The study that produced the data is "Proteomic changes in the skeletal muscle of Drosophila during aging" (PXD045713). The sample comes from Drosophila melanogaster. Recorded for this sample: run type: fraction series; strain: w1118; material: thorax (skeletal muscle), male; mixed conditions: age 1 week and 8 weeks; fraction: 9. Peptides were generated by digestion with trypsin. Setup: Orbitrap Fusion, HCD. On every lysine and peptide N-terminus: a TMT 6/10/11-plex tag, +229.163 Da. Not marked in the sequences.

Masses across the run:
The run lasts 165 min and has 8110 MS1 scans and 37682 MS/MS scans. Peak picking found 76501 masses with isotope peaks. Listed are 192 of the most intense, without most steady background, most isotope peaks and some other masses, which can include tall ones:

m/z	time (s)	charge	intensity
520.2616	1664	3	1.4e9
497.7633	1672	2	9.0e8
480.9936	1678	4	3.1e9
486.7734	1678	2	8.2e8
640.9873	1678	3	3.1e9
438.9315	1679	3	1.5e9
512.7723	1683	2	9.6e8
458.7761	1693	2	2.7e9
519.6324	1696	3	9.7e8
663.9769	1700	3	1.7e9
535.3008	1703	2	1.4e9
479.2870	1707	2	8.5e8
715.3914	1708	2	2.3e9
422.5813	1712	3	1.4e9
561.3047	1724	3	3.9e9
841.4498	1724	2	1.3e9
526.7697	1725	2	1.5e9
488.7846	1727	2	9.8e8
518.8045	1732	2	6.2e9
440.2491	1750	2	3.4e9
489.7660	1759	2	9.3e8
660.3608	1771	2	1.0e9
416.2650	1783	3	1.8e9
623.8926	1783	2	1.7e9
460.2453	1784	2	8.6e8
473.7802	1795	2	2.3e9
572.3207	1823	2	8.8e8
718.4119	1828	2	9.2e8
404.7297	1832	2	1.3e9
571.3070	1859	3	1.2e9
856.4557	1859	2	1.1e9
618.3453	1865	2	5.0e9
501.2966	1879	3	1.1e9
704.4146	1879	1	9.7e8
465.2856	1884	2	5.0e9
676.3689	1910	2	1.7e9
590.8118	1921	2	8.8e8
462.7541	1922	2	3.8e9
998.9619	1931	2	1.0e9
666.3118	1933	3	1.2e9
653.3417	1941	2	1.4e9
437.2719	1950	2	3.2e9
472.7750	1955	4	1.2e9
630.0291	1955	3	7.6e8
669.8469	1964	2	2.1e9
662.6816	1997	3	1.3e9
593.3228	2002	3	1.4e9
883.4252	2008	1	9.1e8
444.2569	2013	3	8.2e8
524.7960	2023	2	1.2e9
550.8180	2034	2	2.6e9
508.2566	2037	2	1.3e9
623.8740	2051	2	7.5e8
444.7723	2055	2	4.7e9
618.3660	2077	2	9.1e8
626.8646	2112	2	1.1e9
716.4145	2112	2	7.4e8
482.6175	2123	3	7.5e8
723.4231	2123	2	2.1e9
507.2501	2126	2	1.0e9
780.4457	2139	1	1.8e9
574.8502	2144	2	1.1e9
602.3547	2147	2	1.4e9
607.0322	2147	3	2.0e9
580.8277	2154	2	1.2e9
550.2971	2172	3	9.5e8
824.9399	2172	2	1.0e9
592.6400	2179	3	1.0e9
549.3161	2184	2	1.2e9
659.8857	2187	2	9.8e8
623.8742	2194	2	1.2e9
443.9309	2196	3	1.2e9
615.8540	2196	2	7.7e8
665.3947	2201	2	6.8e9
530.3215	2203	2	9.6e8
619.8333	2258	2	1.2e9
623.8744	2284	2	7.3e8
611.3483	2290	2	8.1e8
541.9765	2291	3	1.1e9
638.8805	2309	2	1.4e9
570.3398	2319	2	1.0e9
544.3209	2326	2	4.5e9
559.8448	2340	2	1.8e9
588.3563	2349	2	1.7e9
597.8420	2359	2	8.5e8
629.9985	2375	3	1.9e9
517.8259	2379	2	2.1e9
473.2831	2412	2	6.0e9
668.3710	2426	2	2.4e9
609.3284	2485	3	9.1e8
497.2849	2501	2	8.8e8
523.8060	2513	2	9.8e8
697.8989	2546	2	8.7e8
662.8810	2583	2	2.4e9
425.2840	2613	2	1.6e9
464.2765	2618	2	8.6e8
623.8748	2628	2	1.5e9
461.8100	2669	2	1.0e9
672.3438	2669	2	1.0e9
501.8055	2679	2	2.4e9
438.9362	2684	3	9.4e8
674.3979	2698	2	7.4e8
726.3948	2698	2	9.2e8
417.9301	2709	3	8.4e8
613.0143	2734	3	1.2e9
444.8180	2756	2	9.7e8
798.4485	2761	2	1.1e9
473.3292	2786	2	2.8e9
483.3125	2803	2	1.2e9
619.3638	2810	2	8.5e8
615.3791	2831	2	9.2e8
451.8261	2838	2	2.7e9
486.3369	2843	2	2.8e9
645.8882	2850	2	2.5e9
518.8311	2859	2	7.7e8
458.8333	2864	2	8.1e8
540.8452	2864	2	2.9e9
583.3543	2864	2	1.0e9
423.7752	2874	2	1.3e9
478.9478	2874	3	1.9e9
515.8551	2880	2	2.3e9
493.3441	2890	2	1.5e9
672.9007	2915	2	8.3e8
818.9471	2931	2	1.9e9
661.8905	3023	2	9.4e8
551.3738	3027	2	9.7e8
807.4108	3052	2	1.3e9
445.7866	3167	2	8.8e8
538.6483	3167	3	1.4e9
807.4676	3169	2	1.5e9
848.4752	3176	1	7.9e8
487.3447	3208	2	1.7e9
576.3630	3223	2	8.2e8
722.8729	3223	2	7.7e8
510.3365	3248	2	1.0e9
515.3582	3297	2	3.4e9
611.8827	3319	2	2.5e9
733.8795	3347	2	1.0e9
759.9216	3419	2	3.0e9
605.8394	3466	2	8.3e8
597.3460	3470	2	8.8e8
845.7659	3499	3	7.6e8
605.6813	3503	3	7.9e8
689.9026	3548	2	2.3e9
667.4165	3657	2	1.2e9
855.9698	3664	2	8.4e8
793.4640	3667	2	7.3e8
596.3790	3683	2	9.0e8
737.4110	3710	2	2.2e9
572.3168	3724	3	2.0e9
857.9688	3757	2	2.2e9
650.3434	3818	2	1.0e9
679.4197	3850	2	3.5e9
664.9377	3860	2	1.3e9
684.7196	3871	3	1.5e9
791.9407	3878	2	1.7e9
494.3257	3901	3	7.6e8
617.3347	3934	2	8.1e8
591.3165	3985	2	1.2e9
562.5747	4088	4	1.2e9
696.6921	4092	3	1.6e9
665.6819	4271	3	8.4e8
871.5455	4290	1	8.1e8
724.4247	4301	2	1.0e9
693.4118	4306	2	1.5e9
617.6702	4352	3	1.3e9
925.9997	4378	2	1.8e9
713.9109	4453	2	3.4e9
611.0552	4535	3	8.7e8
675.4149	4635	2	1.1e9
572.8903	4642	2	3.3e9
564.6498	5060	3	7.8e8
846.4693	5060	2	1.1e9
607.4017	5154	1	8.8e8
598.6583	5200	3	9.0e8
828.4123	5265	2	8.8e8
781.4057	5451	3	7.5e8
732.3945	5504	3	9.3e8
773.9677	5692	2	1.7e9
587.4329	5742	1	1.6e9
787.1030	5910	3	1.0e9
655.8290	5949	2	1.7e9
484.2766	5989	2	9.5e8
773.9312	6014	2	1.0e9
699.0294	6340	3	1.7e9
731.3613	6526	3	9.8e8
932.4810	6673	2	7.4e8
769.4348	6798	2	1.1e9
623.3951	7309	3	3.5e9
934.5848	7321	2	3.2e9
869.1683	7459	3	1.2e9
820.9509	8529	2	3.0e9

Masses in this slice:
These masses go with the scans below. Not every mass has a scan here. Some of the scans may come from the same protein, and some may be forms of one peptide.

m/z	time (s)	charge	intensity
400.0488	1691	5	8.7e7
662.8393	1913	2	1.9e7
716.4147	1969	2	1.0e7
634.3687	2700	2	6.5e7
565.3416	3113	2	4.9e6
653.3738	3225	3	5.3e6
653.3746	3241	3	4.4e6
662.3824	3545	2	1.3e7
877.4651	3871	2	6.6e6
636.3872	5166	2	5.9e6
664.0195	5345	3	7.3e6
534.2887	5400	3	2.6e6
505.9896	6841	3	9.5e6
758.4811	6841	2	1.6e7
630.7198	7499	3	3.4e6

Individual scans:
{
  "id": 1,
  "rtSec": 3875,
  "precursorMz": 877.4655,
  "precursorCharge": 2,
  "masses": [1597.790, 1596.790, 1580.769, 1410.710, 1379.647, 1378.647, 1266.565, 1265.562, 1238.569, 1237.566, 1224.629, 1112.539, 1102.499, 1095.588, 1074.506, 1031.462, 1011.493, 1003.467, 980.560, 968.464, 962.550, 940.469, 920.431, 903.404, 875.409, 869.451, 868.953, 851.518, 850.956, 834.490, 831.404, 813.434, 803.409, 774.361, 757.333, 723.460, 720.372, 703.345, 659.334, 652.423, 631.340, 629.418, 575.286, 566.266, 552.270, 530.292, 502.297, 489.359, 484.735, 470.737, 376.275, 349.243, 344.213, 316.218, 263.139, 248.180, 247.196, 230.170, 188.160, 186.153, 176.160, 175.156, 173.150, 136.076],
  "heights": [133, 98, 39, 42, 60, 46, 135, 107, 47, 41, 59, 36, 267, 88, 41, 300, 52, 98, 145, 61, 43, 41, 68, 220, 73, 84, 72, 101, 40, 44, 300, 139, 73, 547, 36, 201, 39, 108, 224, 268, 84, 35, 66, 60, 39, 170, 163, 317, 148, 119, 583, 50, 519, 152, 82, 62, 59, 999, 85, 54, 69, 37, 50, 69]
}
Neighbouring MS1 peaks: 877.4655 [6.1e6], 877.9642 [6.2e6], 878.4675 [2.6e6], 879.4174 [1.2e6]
Match: NWEDEQAYLK (near certain, 99%)
Interpreted peaks: 376.275 y1; 489.359 y2; 652.423 y3; 723.460 y4; 851.518 y5; 980.560 y6; 1095.588 y7; 1224.629 y8; 1410.710 y9; 344.213 b1; 530.292 b2; 659.334 b3; 774.361 b4; 903.404 b5; 1031.462 b6; 1102.499 b7; 1265.562 b8; 1378.647 b9; 834.490 y5-NH3; 962.550 y6-H2O; 757.333 b4-NH3; 316.218 a1; 502.297 a2; 631.340 a3; 875.409 a5; 1003.467 a6; 1074.506 a7; 1237.566 a8; 868.953 prec-NH3^2; 136.076 imm Y; 230.170 tag ion; 869.451 prec-NH3^2 13C; 1238.569 a8 13C; 1266.565 b8 13C; 1379.647 b9 13C

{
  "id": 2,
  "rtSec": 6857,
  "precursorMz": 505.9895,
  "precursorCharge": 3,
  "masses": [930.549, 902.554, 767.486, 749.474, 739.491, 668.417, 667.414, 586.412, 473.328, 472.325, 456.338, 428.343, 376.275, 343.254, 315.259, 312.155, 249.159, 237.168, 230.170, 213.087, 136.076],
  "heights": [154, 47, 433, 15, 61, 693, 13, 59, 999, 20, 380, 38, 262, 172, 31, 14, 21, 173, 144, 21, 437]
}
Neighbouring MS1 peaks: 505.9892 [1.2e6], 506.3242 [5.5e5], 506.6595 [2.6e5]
Match: LIPDVYLPK (near certain, 99%)
Interpreted peaks: 376.275 y1; 473.328 y2; 237.168 y2^2; 586.412 y3; 749.474 y4; 343.254 b1; 456.338 b2; 668.417 b4; 767.486 b5; 930.549 b6; 315.259 a1; 428.343 a2; 739.491 a5; 902.554 a6; 213.087 PD internal; 312.155 PDV internal; 136.076 imm Y; 230.170 tag ion

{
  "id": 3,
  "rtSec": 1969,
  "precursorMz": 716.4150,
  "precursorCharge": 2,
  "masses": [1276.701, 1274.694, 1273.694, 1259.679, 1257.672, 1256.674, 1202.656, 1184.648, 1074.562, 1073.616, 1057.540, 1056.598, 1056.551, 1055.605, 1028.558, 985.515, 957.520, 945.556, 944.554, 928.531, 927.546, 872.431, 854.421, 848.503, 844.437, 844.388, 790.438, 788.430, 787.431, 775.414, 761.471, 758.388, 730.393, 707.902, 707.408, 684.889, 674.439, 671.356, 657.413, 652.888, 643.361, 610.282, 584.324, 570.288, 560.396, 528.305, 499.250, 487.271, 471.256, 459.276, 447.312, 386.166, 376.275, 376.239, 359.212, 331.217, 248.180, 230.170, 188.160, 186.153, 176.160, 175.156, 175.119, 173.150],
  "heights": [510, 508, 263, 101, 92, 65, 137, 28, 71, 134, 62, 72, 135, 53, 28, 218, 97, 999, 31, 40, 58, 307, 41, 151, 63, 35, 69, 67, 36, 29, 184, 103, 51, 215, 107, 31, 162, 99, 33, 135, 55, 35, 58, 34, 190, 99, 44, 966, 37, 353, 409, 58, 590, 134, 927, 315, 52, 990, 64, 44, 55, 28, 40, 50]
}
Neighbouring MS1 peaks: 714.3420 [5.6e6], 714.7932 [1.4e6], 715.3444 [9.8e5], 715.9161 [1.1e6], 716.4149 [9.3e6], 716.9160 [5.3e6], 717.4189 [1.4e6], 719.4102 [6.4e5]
Match: EQPSSNLAK (near certain, 99%)
Interpreted peaks: 376.275 y1; 447.312 y2; 560.396 y3; 674.439 y4; 761.471 y5; 848.503 y6; 945.556 y7; 1073.616 y8; 359.212 b1; 487.271 b2; 584.324 b3; 671.356 b4; 758.388 b5; 872.431 b6; 985.515 b7; 1056.551 b8; 657.413 y4-NH3; 927.546 y7-H2O; 928.531 y7-NH3; 1055.605 y8-H2O; 1056.598 y8-NH3; 528.305 y8-H2O^2; 854.421 b6-H2O; 331.217 a1; 459.276 a2; 643.361 a4; 730.393 a5; 844.437 a6; 957.520 a7; 1028.558 a8; 707.408 prec-H2O^2; 707.902 prec-NH3^2; 386.166 PSSN internal; 499.250 PSSNL internal; 570.288 PSSNLA internal; 230.170 tag ion

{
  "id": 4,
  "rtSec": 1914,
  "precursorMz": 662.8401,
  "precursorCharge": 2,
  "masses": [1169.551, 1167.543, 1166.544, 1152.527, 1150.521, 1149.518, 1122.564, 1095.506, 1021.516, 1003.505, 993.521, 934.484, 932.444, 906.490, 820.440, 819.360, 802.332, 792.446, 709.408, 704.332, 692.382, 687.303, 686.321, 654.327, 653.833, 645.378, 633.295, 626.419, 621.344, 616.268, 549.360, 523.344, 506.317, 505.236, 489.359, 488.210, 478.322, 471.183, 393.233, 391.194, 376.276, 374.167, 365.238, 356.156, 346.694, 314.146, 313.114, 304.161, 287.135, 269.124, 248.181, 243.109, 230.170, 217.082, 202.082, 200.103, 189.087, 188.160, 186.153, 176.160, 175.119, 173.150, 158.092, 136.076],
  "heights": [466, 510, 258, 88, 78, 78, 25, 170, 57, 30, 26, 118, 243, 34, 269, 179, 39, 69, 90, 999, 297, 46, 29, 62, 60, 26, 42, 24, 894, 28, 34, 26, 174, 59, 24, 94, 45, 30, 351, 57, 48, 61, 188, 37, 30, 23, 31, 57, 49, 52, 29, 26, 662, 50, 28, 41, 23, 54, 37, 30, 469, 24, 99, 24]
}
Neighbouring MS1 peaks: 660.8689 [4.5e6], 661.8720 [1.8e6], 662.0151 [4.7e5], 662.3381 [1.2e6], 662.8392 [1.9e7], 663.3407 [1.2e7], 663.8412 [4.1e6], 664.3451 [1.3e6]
Match: YLDAQNSER (near certain, 99%)
Interpreted peaks: 175.119 y1; 304.161 y2; 391.194 y3; 505.236 y4; 633.295 y5; 704.332 y6; 819.360 y7; 932.444 y8; 393.233 b1; 506.317 b2; 621.344 b3; 692.382 b4; 820.440 b5; 934.484 b6; 1021.516 b7; 158.092 y1-NH3; 287.135 y2-NH3; 374.167 y3-NH3; 488.210 y4-NH3; 616.268 y5-NH3; 686.321 y6-H2O; 687.303 y6-NH3; 802.332 y7-NH3; 1003.505 b7-H2O; 365.238 a1; 478.322 a2; 792.446 a5; 906.490 a6; 993.521 a7; 653.833 prec-H2O^2; 654.327 prec-NH3^2; 189.087 SE-CO internal; 200.103 AQ internal; 202.082 NS internal; 217.082 SE internal; 243.109 QN internal; 314.146 AQN internal; 136.076 imm Y; 230.170 tag ion

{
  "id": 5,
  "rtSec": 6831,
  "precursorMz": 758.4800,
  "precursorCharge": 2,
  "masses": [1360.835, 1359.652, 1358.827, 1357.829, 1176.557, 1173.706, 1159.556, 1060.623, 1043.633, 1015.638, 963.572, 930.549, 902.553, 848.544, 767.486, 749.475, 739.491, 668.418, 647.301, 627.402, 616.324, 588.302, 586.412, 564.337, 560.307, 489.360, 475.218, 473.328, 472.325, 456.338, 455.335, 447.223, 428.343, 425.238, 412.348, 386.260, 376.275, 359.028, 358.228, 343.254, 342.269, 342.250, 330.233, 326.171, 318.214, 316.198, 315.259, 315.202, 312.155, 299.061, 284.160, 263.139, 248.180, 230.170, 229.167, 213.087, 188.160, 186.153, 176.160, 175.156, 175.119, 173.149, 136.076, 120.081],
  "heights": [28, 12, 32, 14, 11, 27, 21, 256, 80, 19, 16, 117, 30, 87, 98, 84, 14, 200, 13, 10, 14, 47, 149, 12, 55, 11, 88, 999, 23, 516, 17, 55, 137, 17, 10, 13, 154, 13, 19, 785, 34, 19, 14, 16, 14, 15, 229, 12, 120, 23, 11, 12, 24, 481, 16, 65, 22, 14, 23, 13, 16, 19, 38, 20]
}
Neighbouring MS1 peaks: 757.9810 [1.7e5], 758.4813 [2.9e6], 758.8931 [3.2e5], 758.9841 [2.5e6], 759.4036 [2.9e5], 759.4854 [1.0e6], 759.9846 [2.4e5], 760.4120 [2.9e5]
Same neutral mass as scan 2, at another charge and at about the same time. The peaks in common include that scan's b2, b4, b5, b6, y1, y2, y3 and y4.
Match: LIPDVYLPK (near certain, 99%)
Interpreted peaks: 376.275 y1; 473.328 y2; 586.412 y3; 749.475 y4; 848.544 y5; 963.572 y6; 1060.623 y7; 1173.706 y8; 343.254 b1; 456.338 b2; 668.418 b4; 767.486 b5; 930.549 b6; 1043.633 b7; 315.259 a1; 428.343 a2; 739.491 a5; 902.553 a6; 1015.638 a7; 213.087 PD internal; 263.139 VY internal; 312.155 PDV internal; 326.171 IPD internal; 425.238 IPDV internal; 475.218 PDVY internal; 588.302 PDVYL internal; 136.076 imm Y; 230.170 tag ion

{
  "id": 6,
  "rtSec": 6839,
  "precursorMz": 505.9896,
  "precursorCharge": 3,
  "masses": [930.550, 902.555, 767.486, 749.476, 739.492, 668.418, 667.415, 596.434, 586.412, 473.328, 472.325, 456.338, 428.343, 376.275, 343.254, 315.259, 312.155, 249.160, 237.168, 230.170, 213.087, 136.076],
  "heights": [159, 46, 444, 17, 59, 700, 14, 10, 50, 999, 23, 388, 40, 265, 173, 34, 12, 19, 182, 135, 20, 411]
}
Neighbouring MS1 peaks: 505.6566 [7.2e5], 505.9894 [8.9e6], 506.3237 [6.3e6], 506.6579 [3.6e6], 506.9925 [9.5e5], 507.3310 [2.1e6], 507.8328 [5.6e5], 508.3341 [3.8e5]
The same precursor as scan 2 and at about the same time. Recurring here: scan 2's b4, b5, b6, y1, y2, y2^2, y3 and y4.
Match: LIPDVYLPK (near certain, 99%)
Interpreted peaks: 376.275 y1; 473.328 y2; 237.168 y2^2; 586.412 y3; 749.476 y4; 343.254 b1; 456.338 b2; 668.418 b4; 767.486 b5; 930.550 b6; 315.259 a1; 428.343 a2; 739.492 a5; 902.555 a6; 213.087 PD internal; 312.155 PDV internal; 136.076 imm Y; 230.170 tag ion

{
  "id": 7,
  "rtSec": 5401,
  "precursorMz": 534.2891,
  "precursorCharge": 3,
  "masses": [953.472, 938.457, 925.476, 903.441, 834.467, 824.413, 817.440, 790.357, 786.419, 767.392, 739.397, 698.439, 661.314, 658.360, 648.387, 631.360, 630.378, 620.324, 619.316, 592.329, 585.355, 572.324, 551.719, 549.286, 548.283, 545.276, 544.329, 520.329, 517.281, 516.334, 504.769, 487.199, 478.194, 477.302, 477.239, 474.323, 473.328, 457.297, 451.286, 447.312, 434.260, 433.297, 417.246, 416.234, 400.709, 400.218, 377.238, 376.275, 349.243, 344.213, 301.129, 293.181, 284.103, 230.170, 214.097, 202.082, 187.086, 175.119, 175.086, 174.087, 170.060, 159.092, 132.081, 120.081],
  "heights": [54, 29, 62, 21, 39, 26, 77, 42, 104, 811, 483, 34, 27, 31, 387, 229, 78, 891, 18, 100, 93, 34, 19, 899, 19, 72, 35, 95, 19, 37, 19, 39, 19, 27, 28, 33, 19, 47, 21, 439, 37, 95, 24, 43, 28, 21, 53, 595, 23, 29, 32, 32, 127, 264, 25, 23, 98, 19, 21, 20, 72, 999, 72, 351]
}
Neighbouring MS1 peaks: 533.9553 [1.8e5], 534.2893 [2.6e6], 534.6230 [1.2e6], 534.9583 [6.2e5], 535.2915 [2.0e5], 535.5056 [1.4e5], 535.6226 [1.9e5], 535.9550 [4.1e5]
Match: FGDAFWNSAK (near certain, 99%)
Interpreted peaks: 376.275 y1; 447.312 y2; 648.387 y4; 834.467 y5; 377.238 b1; 434.260 b2; 549.286 b3; 620.324 b4; 767.392 b5; 953.472 b6; 516.334 y3-H2O; 630.378 y4-H2O; 631.360 y4-NH3; 817.440 y5-NH3; 349.243 a1; 592.329 a4; 739.397 a5; 925.476 a6; 174.087 NS-CO internal; 202.082 NS internal; 301.129 WN internal; 120.081 imm F; 159.092 imm W; 230.170 tag ion

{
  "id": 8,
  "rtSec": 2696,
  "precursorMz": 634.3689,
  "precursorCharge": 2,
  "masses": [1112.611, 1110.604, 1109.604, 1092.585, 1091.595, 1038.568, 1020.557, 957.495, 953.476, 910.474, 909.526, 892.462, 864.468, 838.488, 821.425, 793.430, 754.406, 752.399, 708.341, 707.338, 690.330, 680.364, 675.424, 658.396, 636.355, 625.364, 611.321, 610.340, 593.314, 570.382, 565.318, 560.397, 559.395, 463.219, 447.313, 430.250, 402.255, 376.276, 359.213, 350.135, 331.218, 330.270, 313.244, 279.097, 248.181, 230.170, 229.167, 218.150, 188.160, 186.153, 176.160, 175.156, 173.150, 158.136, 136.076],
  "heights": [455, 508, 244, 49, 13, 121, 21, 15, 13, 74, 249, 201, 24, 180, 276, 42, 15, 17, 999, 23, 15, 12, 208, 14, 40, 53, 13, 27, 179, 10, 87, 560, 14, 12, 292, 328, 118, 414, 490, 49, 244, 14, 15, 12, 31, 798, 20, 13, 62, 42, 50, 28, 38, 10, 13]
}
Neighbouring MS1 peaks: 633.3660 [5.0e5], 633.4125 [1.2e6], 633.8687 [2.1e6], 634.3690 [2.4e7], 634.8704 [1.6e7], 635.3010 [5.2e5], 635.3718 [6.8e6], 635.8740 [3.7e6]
Match: EAYDLAK (near certain, 99%)
Interpreted peaks: 376.276 y1; 447.313 y2; 560.397 y3; 675.424 y4; 838.488 y5; 909.526 y6; 359.213 b1; 430.250 b2; 593.314 b3; 708.341 b4; 821.425 b5; 892.462 b6; 658.396 y4-NH3; 690.330 b4-H2O; 331.218 a1; 402.255 a2; 565.318 a3; 793.430 a5; 864.468 a6; 625.364 prec-H2O^2; 279.097 YD internal; 350.135 AYD internal; 463.219 AYDL internal; 136.076 imm Y; 230.170 tag ion

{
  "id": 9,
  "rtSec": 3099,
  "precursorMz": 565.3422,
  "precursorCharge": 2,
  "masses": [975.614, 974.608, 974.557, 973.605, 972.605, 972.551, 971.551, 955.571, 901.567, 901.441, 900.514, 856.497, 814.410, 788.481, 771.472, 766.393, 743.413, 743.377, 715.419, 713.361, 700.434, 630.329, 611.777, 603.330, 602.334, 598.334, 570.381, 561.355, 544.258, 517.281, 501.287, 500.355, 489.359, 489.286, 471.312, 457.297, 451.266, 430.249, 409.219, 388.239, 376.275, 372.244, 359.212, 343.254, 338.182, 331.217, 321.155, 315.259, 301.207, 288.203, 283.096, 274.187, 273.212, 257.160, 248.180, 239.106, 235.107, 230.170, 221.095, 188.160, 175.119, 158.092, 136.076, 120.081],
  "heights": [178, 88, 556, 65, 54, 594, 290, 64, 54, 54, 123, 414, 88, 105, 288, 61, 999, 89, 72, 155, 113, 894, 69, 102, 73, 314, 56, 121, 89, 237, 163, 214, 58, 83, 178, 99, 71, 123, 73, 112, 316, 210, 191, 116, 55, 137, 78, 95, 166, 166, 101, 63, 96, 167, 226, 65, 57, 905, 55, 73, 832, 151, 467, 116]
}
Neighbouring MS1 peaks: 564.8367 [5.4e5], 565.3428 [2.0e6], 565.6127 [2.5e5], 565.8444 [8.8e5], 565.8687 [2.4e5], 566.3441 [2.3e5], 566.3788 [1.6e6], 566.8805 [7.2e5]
Match: EAAELIVR (near certain, 99%)
Interpreted peaks: 175.119 y1; 274.187 y2; 500.355 y4; 700.434 y6; 771.472 y7; 359.212 b1; 430.249 b2; 501.287 b3; 630.329 b4; 743.413 b5; 856.497 b6; 955.571 b7; 158.092 y1-NH3; 257.160 y2-NH3; 331.217 a1; 602.334 a4; 715.419 a5; 230.170 tag ion

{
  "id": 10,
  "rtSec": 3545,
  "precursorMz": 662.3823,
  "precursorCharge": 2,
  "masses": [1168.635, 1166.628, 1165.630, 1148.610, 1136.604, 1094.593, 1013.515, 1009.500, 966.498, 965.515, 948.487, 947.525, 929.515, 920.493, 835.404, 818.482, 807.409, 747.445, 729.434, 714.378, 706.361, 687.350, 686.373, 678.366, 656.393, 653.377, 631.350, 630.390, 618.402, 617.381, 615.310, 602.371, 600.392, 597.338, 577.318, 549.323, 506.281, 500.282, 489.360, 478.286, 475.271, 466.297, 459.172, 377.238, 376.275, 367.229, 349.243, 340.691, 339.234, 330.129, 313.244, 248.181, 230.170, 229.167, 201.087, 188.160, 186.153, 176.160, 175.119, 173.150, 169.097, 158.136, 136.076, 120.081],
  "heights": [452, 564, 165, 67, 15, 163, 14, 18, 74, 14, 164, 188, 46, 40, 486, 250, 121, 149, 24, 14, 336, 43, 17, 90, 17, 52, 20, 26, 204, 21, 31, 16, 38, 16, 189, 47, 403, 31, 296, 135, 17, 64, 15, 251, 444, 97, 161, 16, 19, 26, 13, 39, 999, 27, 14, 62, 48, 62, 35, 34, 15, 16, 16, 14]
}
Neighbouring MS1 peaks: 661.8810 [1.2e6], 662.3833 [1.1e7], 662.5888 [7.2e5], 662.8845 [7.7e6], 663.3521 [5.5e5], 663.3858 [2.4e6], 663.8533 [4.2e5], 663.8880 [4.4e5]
Match: FEAEELK (near certain, 99%)
Interpreted peaks: 376.275 y1; 489.360 y2; 618.402 y3; 747.445 y4; 818.482 y5; 947.525 y6; 377.238 b1; 506.281 b2; 577.318 b3; 706.361 b4; 835.404 b5; 948.487 b6; 600.392 y3-H2O; 729.434 y4-H2O; 929.515 y6-H2O; 349.243 a1; 478.286 a2; 549.323 a3; 678.366 a4; 807.409 a5; 920.493 a6; 653.377 prec-H2O^2; 201.087 EA internal; 330.129 EAE internal; 459.172 EAEE internal; 120.081 imm F; 230.170 tag ion

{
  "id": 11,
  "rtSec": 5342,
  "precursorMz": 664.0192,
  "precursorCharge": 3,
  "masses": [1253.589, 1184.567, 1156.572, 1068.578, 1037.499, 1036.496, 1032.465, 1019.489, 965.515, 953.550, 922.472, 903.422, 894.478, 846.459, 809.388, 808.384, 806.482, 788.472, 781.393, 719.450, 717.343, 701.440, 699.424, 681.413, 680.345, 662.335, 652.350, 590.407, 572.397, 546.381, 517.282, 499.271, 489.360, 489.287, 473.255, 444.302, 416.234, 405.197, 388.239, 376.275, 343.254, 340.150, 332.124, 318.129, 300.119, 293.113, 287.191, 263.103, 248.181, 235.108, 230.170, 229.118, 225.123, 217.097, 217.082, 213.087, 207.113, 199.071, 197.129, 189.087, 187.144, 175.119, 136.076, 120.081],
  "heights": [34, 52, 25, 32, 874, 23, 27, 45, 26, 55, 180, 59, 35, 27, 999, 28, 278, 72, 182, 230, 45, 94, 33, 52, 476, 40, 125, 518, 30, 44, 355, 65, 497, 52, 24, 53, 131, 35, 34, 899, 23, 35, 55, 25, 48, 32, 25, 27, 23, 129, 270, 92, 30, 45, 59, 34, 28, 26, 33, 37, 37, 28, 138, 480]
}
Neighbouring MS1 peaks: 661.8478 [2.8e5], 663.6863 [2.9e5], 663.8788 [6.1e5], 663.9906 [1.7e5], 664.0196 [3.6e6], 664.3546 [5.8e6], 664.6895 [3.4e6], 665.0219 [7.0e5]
Match: GETYELDFSETLK (near certain, 99%)
Interpreted peaks: 376.275 y1; 489.360 y2; 590.407 y3; 719.450 y4; 806.482 y5; 953.550 y6; 1068.578 y7; 287.191 b1; 416.234 b2; 517.282 b3; 680.345 b4; 809.388 b5; 922.472 b6; 1037.499 b7; 1184.567 b8; 572.397 y3-H2O; 701.440 y4-H2O; 788.472 y5-H2O; 499.271 b3-H2O; 662.335 b4-H2O; 1019.489 b7-H2O; 1253.589 b9-H2O; 388.239 a2; 489.287 a3; 652.350 a4; 781.393 a5; 894.478 a6; 1156.572 a8; 189.087 SE-CO internal; 199.071 SE-H2O internal; 207.113 FS-CO internal; 217.082 SE internal; 217.097 FS-H2O internal; 229.118 LD internal; 235.108 FS internal; 263.103 DF internal; 293.113 YE internal; 300.119 SET-H2O internal; 318.129 SET internal; 120.081 imm F; 136.076 imm Y; 230.170 tag ion
Apparently also in the isolation window: LTPGTM(ox)IEWGNNWAR, 3+, precursor 664.34. Ions: 175.119 y1; 444.302 b2; 699.424 b5; 717.343 y6; 846.459 b6; 903.422 y7; 1032.465 y8

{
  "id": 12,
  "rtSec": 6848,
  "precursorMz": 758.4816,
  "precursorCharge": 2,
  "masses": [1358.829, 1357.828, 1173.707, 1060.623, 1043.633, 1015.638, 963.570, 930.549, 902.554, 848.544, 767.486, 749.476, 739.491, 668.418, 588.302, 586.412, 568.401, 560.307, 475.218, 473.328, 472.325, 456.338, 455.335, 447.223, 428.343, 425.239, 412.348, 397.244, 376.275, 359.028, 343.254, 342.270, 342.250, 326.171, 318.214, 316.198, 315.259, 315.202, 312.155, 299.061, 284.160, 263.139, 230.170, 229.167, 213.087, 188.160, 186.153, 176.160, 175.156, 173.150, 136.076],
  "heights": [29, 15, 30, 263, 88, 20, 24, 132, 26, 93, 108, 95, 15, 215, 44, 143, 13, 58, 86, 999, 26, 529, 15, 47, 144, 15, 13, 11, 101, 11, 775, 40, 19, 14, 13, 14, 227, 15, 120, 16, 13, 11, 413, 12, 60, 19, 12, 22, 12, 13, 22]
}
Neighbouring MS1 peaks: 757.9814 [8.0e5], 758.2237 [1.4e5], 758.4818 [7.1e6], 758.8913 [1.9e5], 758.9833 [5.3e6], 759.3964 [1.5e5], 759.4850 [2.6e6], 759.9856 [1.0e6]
The same neutral mass as scan 6, at another charge and at about the same time. Recurring here: scan 6's b2, b4, b5, b6, y1, y2, y3 and y4.
Match: LIPDVYLPK (near certain, 99%)
Interpreted peaks: 376.275 y1; 473.328 y2; 586.412 y3; 749.476 y4; 848.544 y5; 963.570 y6; 1060.623 y7; 1173.707 y8; 343.254 b1; 456.338 b2; 668.418 b4; 767.486 b5; 930.549 b6; 1043.633 b7; 568.401 y3-H2O; 315.259 a1; 428.343 a2; 739.491 a5; 902.554 a6; 1015.638 a7; 213.087 PD internal; 263.139 VY internal; 312.155 PDV internal; 326.171 IPD internal; 425.239 IPDV internal; 475.218 PDVY internal; 588.302 PDVYL internal; 136.076 imm Y; 230.170 tag ion

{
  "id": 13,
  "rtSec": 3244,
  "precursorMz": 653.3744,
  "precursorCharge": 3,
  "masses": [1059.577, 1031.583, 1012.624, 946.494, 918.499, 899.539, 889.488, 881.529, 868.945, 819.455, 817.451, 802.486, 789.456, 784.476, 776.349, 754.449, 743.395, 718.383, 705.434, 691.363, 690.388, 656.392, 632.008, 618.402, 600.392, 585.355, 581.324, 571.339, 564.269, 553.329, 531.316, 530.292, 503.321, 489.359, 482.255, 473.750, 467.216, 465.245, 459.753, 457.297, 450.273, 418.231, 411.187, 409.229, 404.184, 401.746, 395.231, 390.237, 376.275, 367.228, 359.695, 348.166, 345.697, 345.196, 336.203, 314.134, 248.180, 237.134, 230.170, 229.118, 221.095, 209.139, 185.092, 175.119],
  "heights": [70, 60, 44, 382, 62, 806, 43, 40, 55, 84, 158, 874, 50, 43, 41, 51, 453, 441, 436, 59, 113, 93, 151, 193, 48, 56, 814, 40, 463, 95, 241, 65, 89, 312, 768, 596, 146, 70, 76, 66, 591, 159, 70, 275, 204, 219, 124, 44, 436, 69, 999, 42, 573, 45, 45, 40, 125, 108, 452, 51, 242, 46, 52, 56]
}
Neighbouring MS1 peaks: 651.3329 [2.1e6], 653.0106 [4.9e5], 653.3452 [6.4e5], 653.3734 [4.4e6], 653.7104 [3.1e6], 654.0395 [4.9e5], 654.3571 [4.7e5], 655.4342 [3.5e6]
Match: HDVHVELPPSELK (near certain, 99%)
Interpreted peaks: 376.275 y1; 489.359 y2; 618.402 y3; 705.434 y4; 802.486 y5; 401.746 y5^2; 899.539 y6; 450.273 y6^2; 1012.624 y7; 571.339 y8^2; 367.228 b1; 482.255 b2; 581.324 b3; 718.383 b4; 359.695 b4^2; 817.451 b5; 409.229 b5^2; 946.494 b6; 473.750 b6^2; 1059.577 b7; 530.292 b7^2; 600.392 y3-H2O; 784.476 y5-H2O; 881.529 y6-H2O; 553.329 a3; 690.388 a4; 789.456 a5; 918.499 a6; 1031.583 a7; 185.092 PS internal; 209.139 VH-CO internal; 229.118 VE internal; 237.134 VH internal; 314.134 PSE internal; 336.203 VHV internal; 395.231 LPPS internal; 411.187 PPSE internal; 465.245 VHVE internal; 230.170 tag ion

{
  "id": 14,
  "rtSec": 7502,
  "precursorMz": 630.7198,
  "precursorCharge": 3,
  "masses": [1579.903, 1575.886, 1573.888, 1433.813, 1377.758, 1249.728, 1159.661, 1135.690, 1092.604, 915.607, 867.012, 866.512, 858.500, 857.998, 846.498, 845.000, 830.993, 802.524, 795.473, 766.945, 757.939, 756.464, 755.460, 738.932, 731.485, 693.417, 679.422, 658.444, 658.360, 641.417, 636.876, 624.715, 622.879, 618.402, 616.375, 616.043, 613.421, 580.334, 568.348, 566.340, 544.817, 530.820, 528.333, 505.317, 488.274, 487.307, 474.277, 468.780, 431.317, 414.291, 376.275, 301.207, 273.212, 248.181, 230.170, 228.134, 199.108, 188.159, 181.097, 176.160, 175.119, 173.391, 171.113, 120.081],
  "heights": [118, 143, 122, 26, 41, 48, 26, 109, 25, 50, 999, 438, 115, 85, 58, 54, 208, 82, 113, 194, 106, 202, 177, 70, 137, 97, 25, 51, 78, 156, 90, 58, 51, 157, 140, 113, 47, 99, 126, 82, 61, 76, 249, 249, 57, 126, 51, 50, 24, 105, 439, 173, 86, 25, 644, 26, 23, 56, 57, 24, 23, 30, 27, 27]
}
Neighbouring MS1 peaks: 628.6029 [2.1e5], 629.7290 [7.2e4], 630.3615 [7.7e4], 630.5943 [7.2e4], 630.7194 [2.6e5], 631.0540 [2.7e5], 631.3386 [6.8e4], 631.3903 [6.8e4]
Match: RFLLVDEGLELK (toss-up, 40%); alternatively RFLLVDEGLLEK (long shot, 10%); alternatively none of these (toss-up, 50%)
The order of two neighbouring residues is in doubt.
Interpreted peaks, assuming the first: 376.275 y1; 618.402 y3; 731.485 y4; 622.879 y9^2; 679.422 y10^2; 487.307 b6^2; 1159.661 b8; 580.334 b8^2; 636.876 b9^2; 757.939 b11^2; 624.715 prec-H2O^3; 120.081 imm F; 230.170 tag ion

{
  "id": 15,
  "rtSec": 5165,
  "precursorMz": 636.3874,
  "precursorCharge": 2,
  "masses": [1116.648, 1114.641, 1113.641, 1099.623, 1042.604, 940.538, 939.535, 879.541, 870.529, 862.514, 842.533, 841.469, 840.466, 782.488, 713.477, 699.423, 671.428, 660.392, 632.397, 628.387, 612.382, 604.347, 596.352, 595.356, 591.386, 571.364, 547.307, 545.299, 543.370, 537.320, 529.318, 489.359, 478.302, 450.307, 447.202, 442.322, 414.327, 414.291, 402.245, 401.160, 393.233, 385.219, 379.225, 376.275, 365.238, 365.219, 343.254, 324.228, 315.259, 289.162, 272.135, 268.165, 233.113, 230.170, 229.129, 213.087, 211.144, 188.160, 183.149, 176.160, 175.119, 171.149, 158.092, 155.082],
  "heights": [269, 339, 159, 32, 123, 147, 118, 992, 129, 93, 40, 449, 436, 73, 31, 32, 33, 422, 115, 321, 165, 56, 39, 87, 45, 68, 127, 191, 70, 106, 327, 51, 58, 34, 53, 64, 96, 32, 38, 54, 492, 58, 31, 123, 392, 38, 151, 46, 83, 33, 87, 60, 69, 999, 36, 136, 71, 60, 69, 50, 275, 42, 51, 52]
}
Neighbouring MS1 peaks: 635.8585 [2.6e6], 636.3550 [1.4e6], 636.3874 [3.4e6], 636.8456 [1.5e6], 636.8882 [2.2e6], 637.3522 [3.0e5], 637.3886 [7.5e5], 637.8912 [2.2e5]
Match: YPGLPILNR (near certain, 99%)
Interpreted peaks: 175.119 y1; 289.162 y2; 402.245 y3; 612.382 y5; 782.488 y7; 879.541 y8; 393.233 b1; 547.307 b3; 660.392 b4; 870.529 b6; 158.092 y1-NH3; 272.135 y2-NH3; 385.219 y3-NH3; 595.356 y5-NH3; 862.514 y8-NH3; 365.238 a1; 632.397 a4; 842.533 a6; 268.165 PGL internal; 324.228 LPI internal; 365.219 PGLP internal; 478.302 PGLPI internal; 591.386 PGLPIL internal; 230.170 tag ion

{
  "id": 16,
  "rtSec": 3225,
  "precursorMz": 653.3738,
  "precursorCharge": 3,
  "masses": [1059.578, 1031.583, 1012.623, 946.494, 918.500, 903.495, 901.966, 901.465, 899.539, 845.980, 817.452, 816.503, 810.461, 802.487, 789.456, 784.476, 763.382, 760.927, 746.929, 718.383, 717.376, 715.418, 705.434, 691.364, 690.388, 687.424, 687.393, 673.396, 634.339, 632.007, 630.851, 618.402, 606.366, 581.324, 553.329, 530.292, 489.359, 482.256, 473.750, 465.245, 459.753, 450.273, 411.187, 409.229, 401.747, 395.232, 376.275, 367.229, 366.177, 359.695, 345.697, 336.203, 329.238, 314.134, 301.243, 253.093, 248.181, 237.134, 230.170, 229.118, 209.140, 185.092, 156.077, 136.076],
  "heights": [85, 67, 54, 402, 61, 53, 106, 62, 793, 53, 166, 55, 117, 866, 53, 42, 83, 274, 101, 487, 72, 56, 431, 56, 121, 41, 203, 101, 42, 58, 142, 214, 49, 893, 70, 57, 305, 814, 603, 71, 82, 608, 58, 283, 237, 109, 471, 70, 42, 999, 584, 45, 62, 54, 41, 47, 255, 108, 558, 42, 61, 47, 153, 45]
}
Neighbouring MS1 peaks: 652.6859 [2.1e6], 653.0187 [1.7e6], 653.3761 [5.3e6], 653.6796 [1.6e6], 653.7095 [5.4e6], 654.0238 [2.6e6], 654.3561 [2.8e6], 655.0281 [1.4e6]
Same precursor as scan 13 and at about the same time. The peaks in common include scan 13's y2, y3, y4, y5, y5^2, y6, y6^2 and y7.
Match: HDVHVELPPSELK (near certain, 99%)
Interpreted peaks: 376.275 y1; 489.359 y2; 618.402 y3; 705.434 y4; 802.487 y5; 401.747 y5^2; 899.539 y6; 450.273 y6^2; 1012.623 y7; 367.229 b1; 482.256 b2; 581.324 b3; 718.383 b4; 359.695 b4^2; 817.452 b5; 409.229 b5^2; 946.494 b6; 473.750 b6^2; 1059.578 b7; 530.292 b7^2; 687.424 y4-H2O; 784.476 y5-H2O; 553.329 a3; 690.388 a4; 789.456 a5; 918.500 a6; 1031.583 a7; 185.092 PS internal; 209.140 VH-CO internal; 229.118 VE internal; 237.134 VH internal; 314.134 PSE internal; 336.203 VHV internal; 366.177 HVE internal; 395.232 LPPS internal; 411.187 PPSE internal; 465.245 VHVE internal; 230.170 tag ion

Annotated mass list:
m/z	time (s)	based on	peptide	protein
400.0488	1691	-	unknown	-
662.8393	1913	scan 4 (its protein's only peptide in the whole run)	YLDAQNSER	LeuRS-m (rests on one peptide)
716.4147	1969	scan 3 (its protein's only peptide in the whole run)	EQPSSNLAK	FI19420p1 (Q9VZ00) (rests on one peptide)
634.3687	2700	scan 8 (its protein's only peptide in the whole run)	EAYDLAK	Klc (rests on one peptide)
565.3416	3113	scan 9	EAAELIVR	Pgm1
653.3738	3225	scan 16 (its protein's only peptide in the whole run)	HDVHVELPPSELK	Dp1 (rests on one peptide)
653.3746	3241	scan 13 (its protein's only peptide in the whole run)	HDVHVELPPSELK	Dp1 (rests on one peptide)
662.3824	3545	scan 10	FEAEELK	Gpat4
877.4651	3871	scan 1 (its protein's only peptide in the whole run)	NWEDEQAYLK	btz (rests on one peptide)
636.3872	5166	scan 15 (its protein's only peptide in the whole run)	YPGLPILNR	Cyp6d4 (rests on one peptide)
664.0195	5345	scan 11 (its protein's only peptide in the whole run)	GETYELDFSETLK	ProRS-m (rests on one peptide)
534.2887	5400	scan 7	FGDAFWNSAK	Gpat4
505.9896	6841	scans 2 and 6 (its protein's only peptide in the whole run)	LIPDVYLPK	FI11325p (Q9VVL5) (rests on one peptide)
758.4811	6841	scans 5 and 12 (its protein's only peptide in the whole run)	LIPDVYLPK	FI11325p (Q9VVL5) (rests on one peptide)
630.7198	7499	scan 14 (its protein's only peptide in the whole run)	RFLLVDEGLELK (only a guess)	Rtc1, if the peptide is right (rests on one peptide)

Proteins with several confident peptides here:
- Scans 7 and 10: 2 peptides of Glycerol-3-phosphate acyltransferase 4, isoform D (Gpat4, A0A0B4LGJ9). These scans cover residues 143-149 and 442-451 of its 537 residues.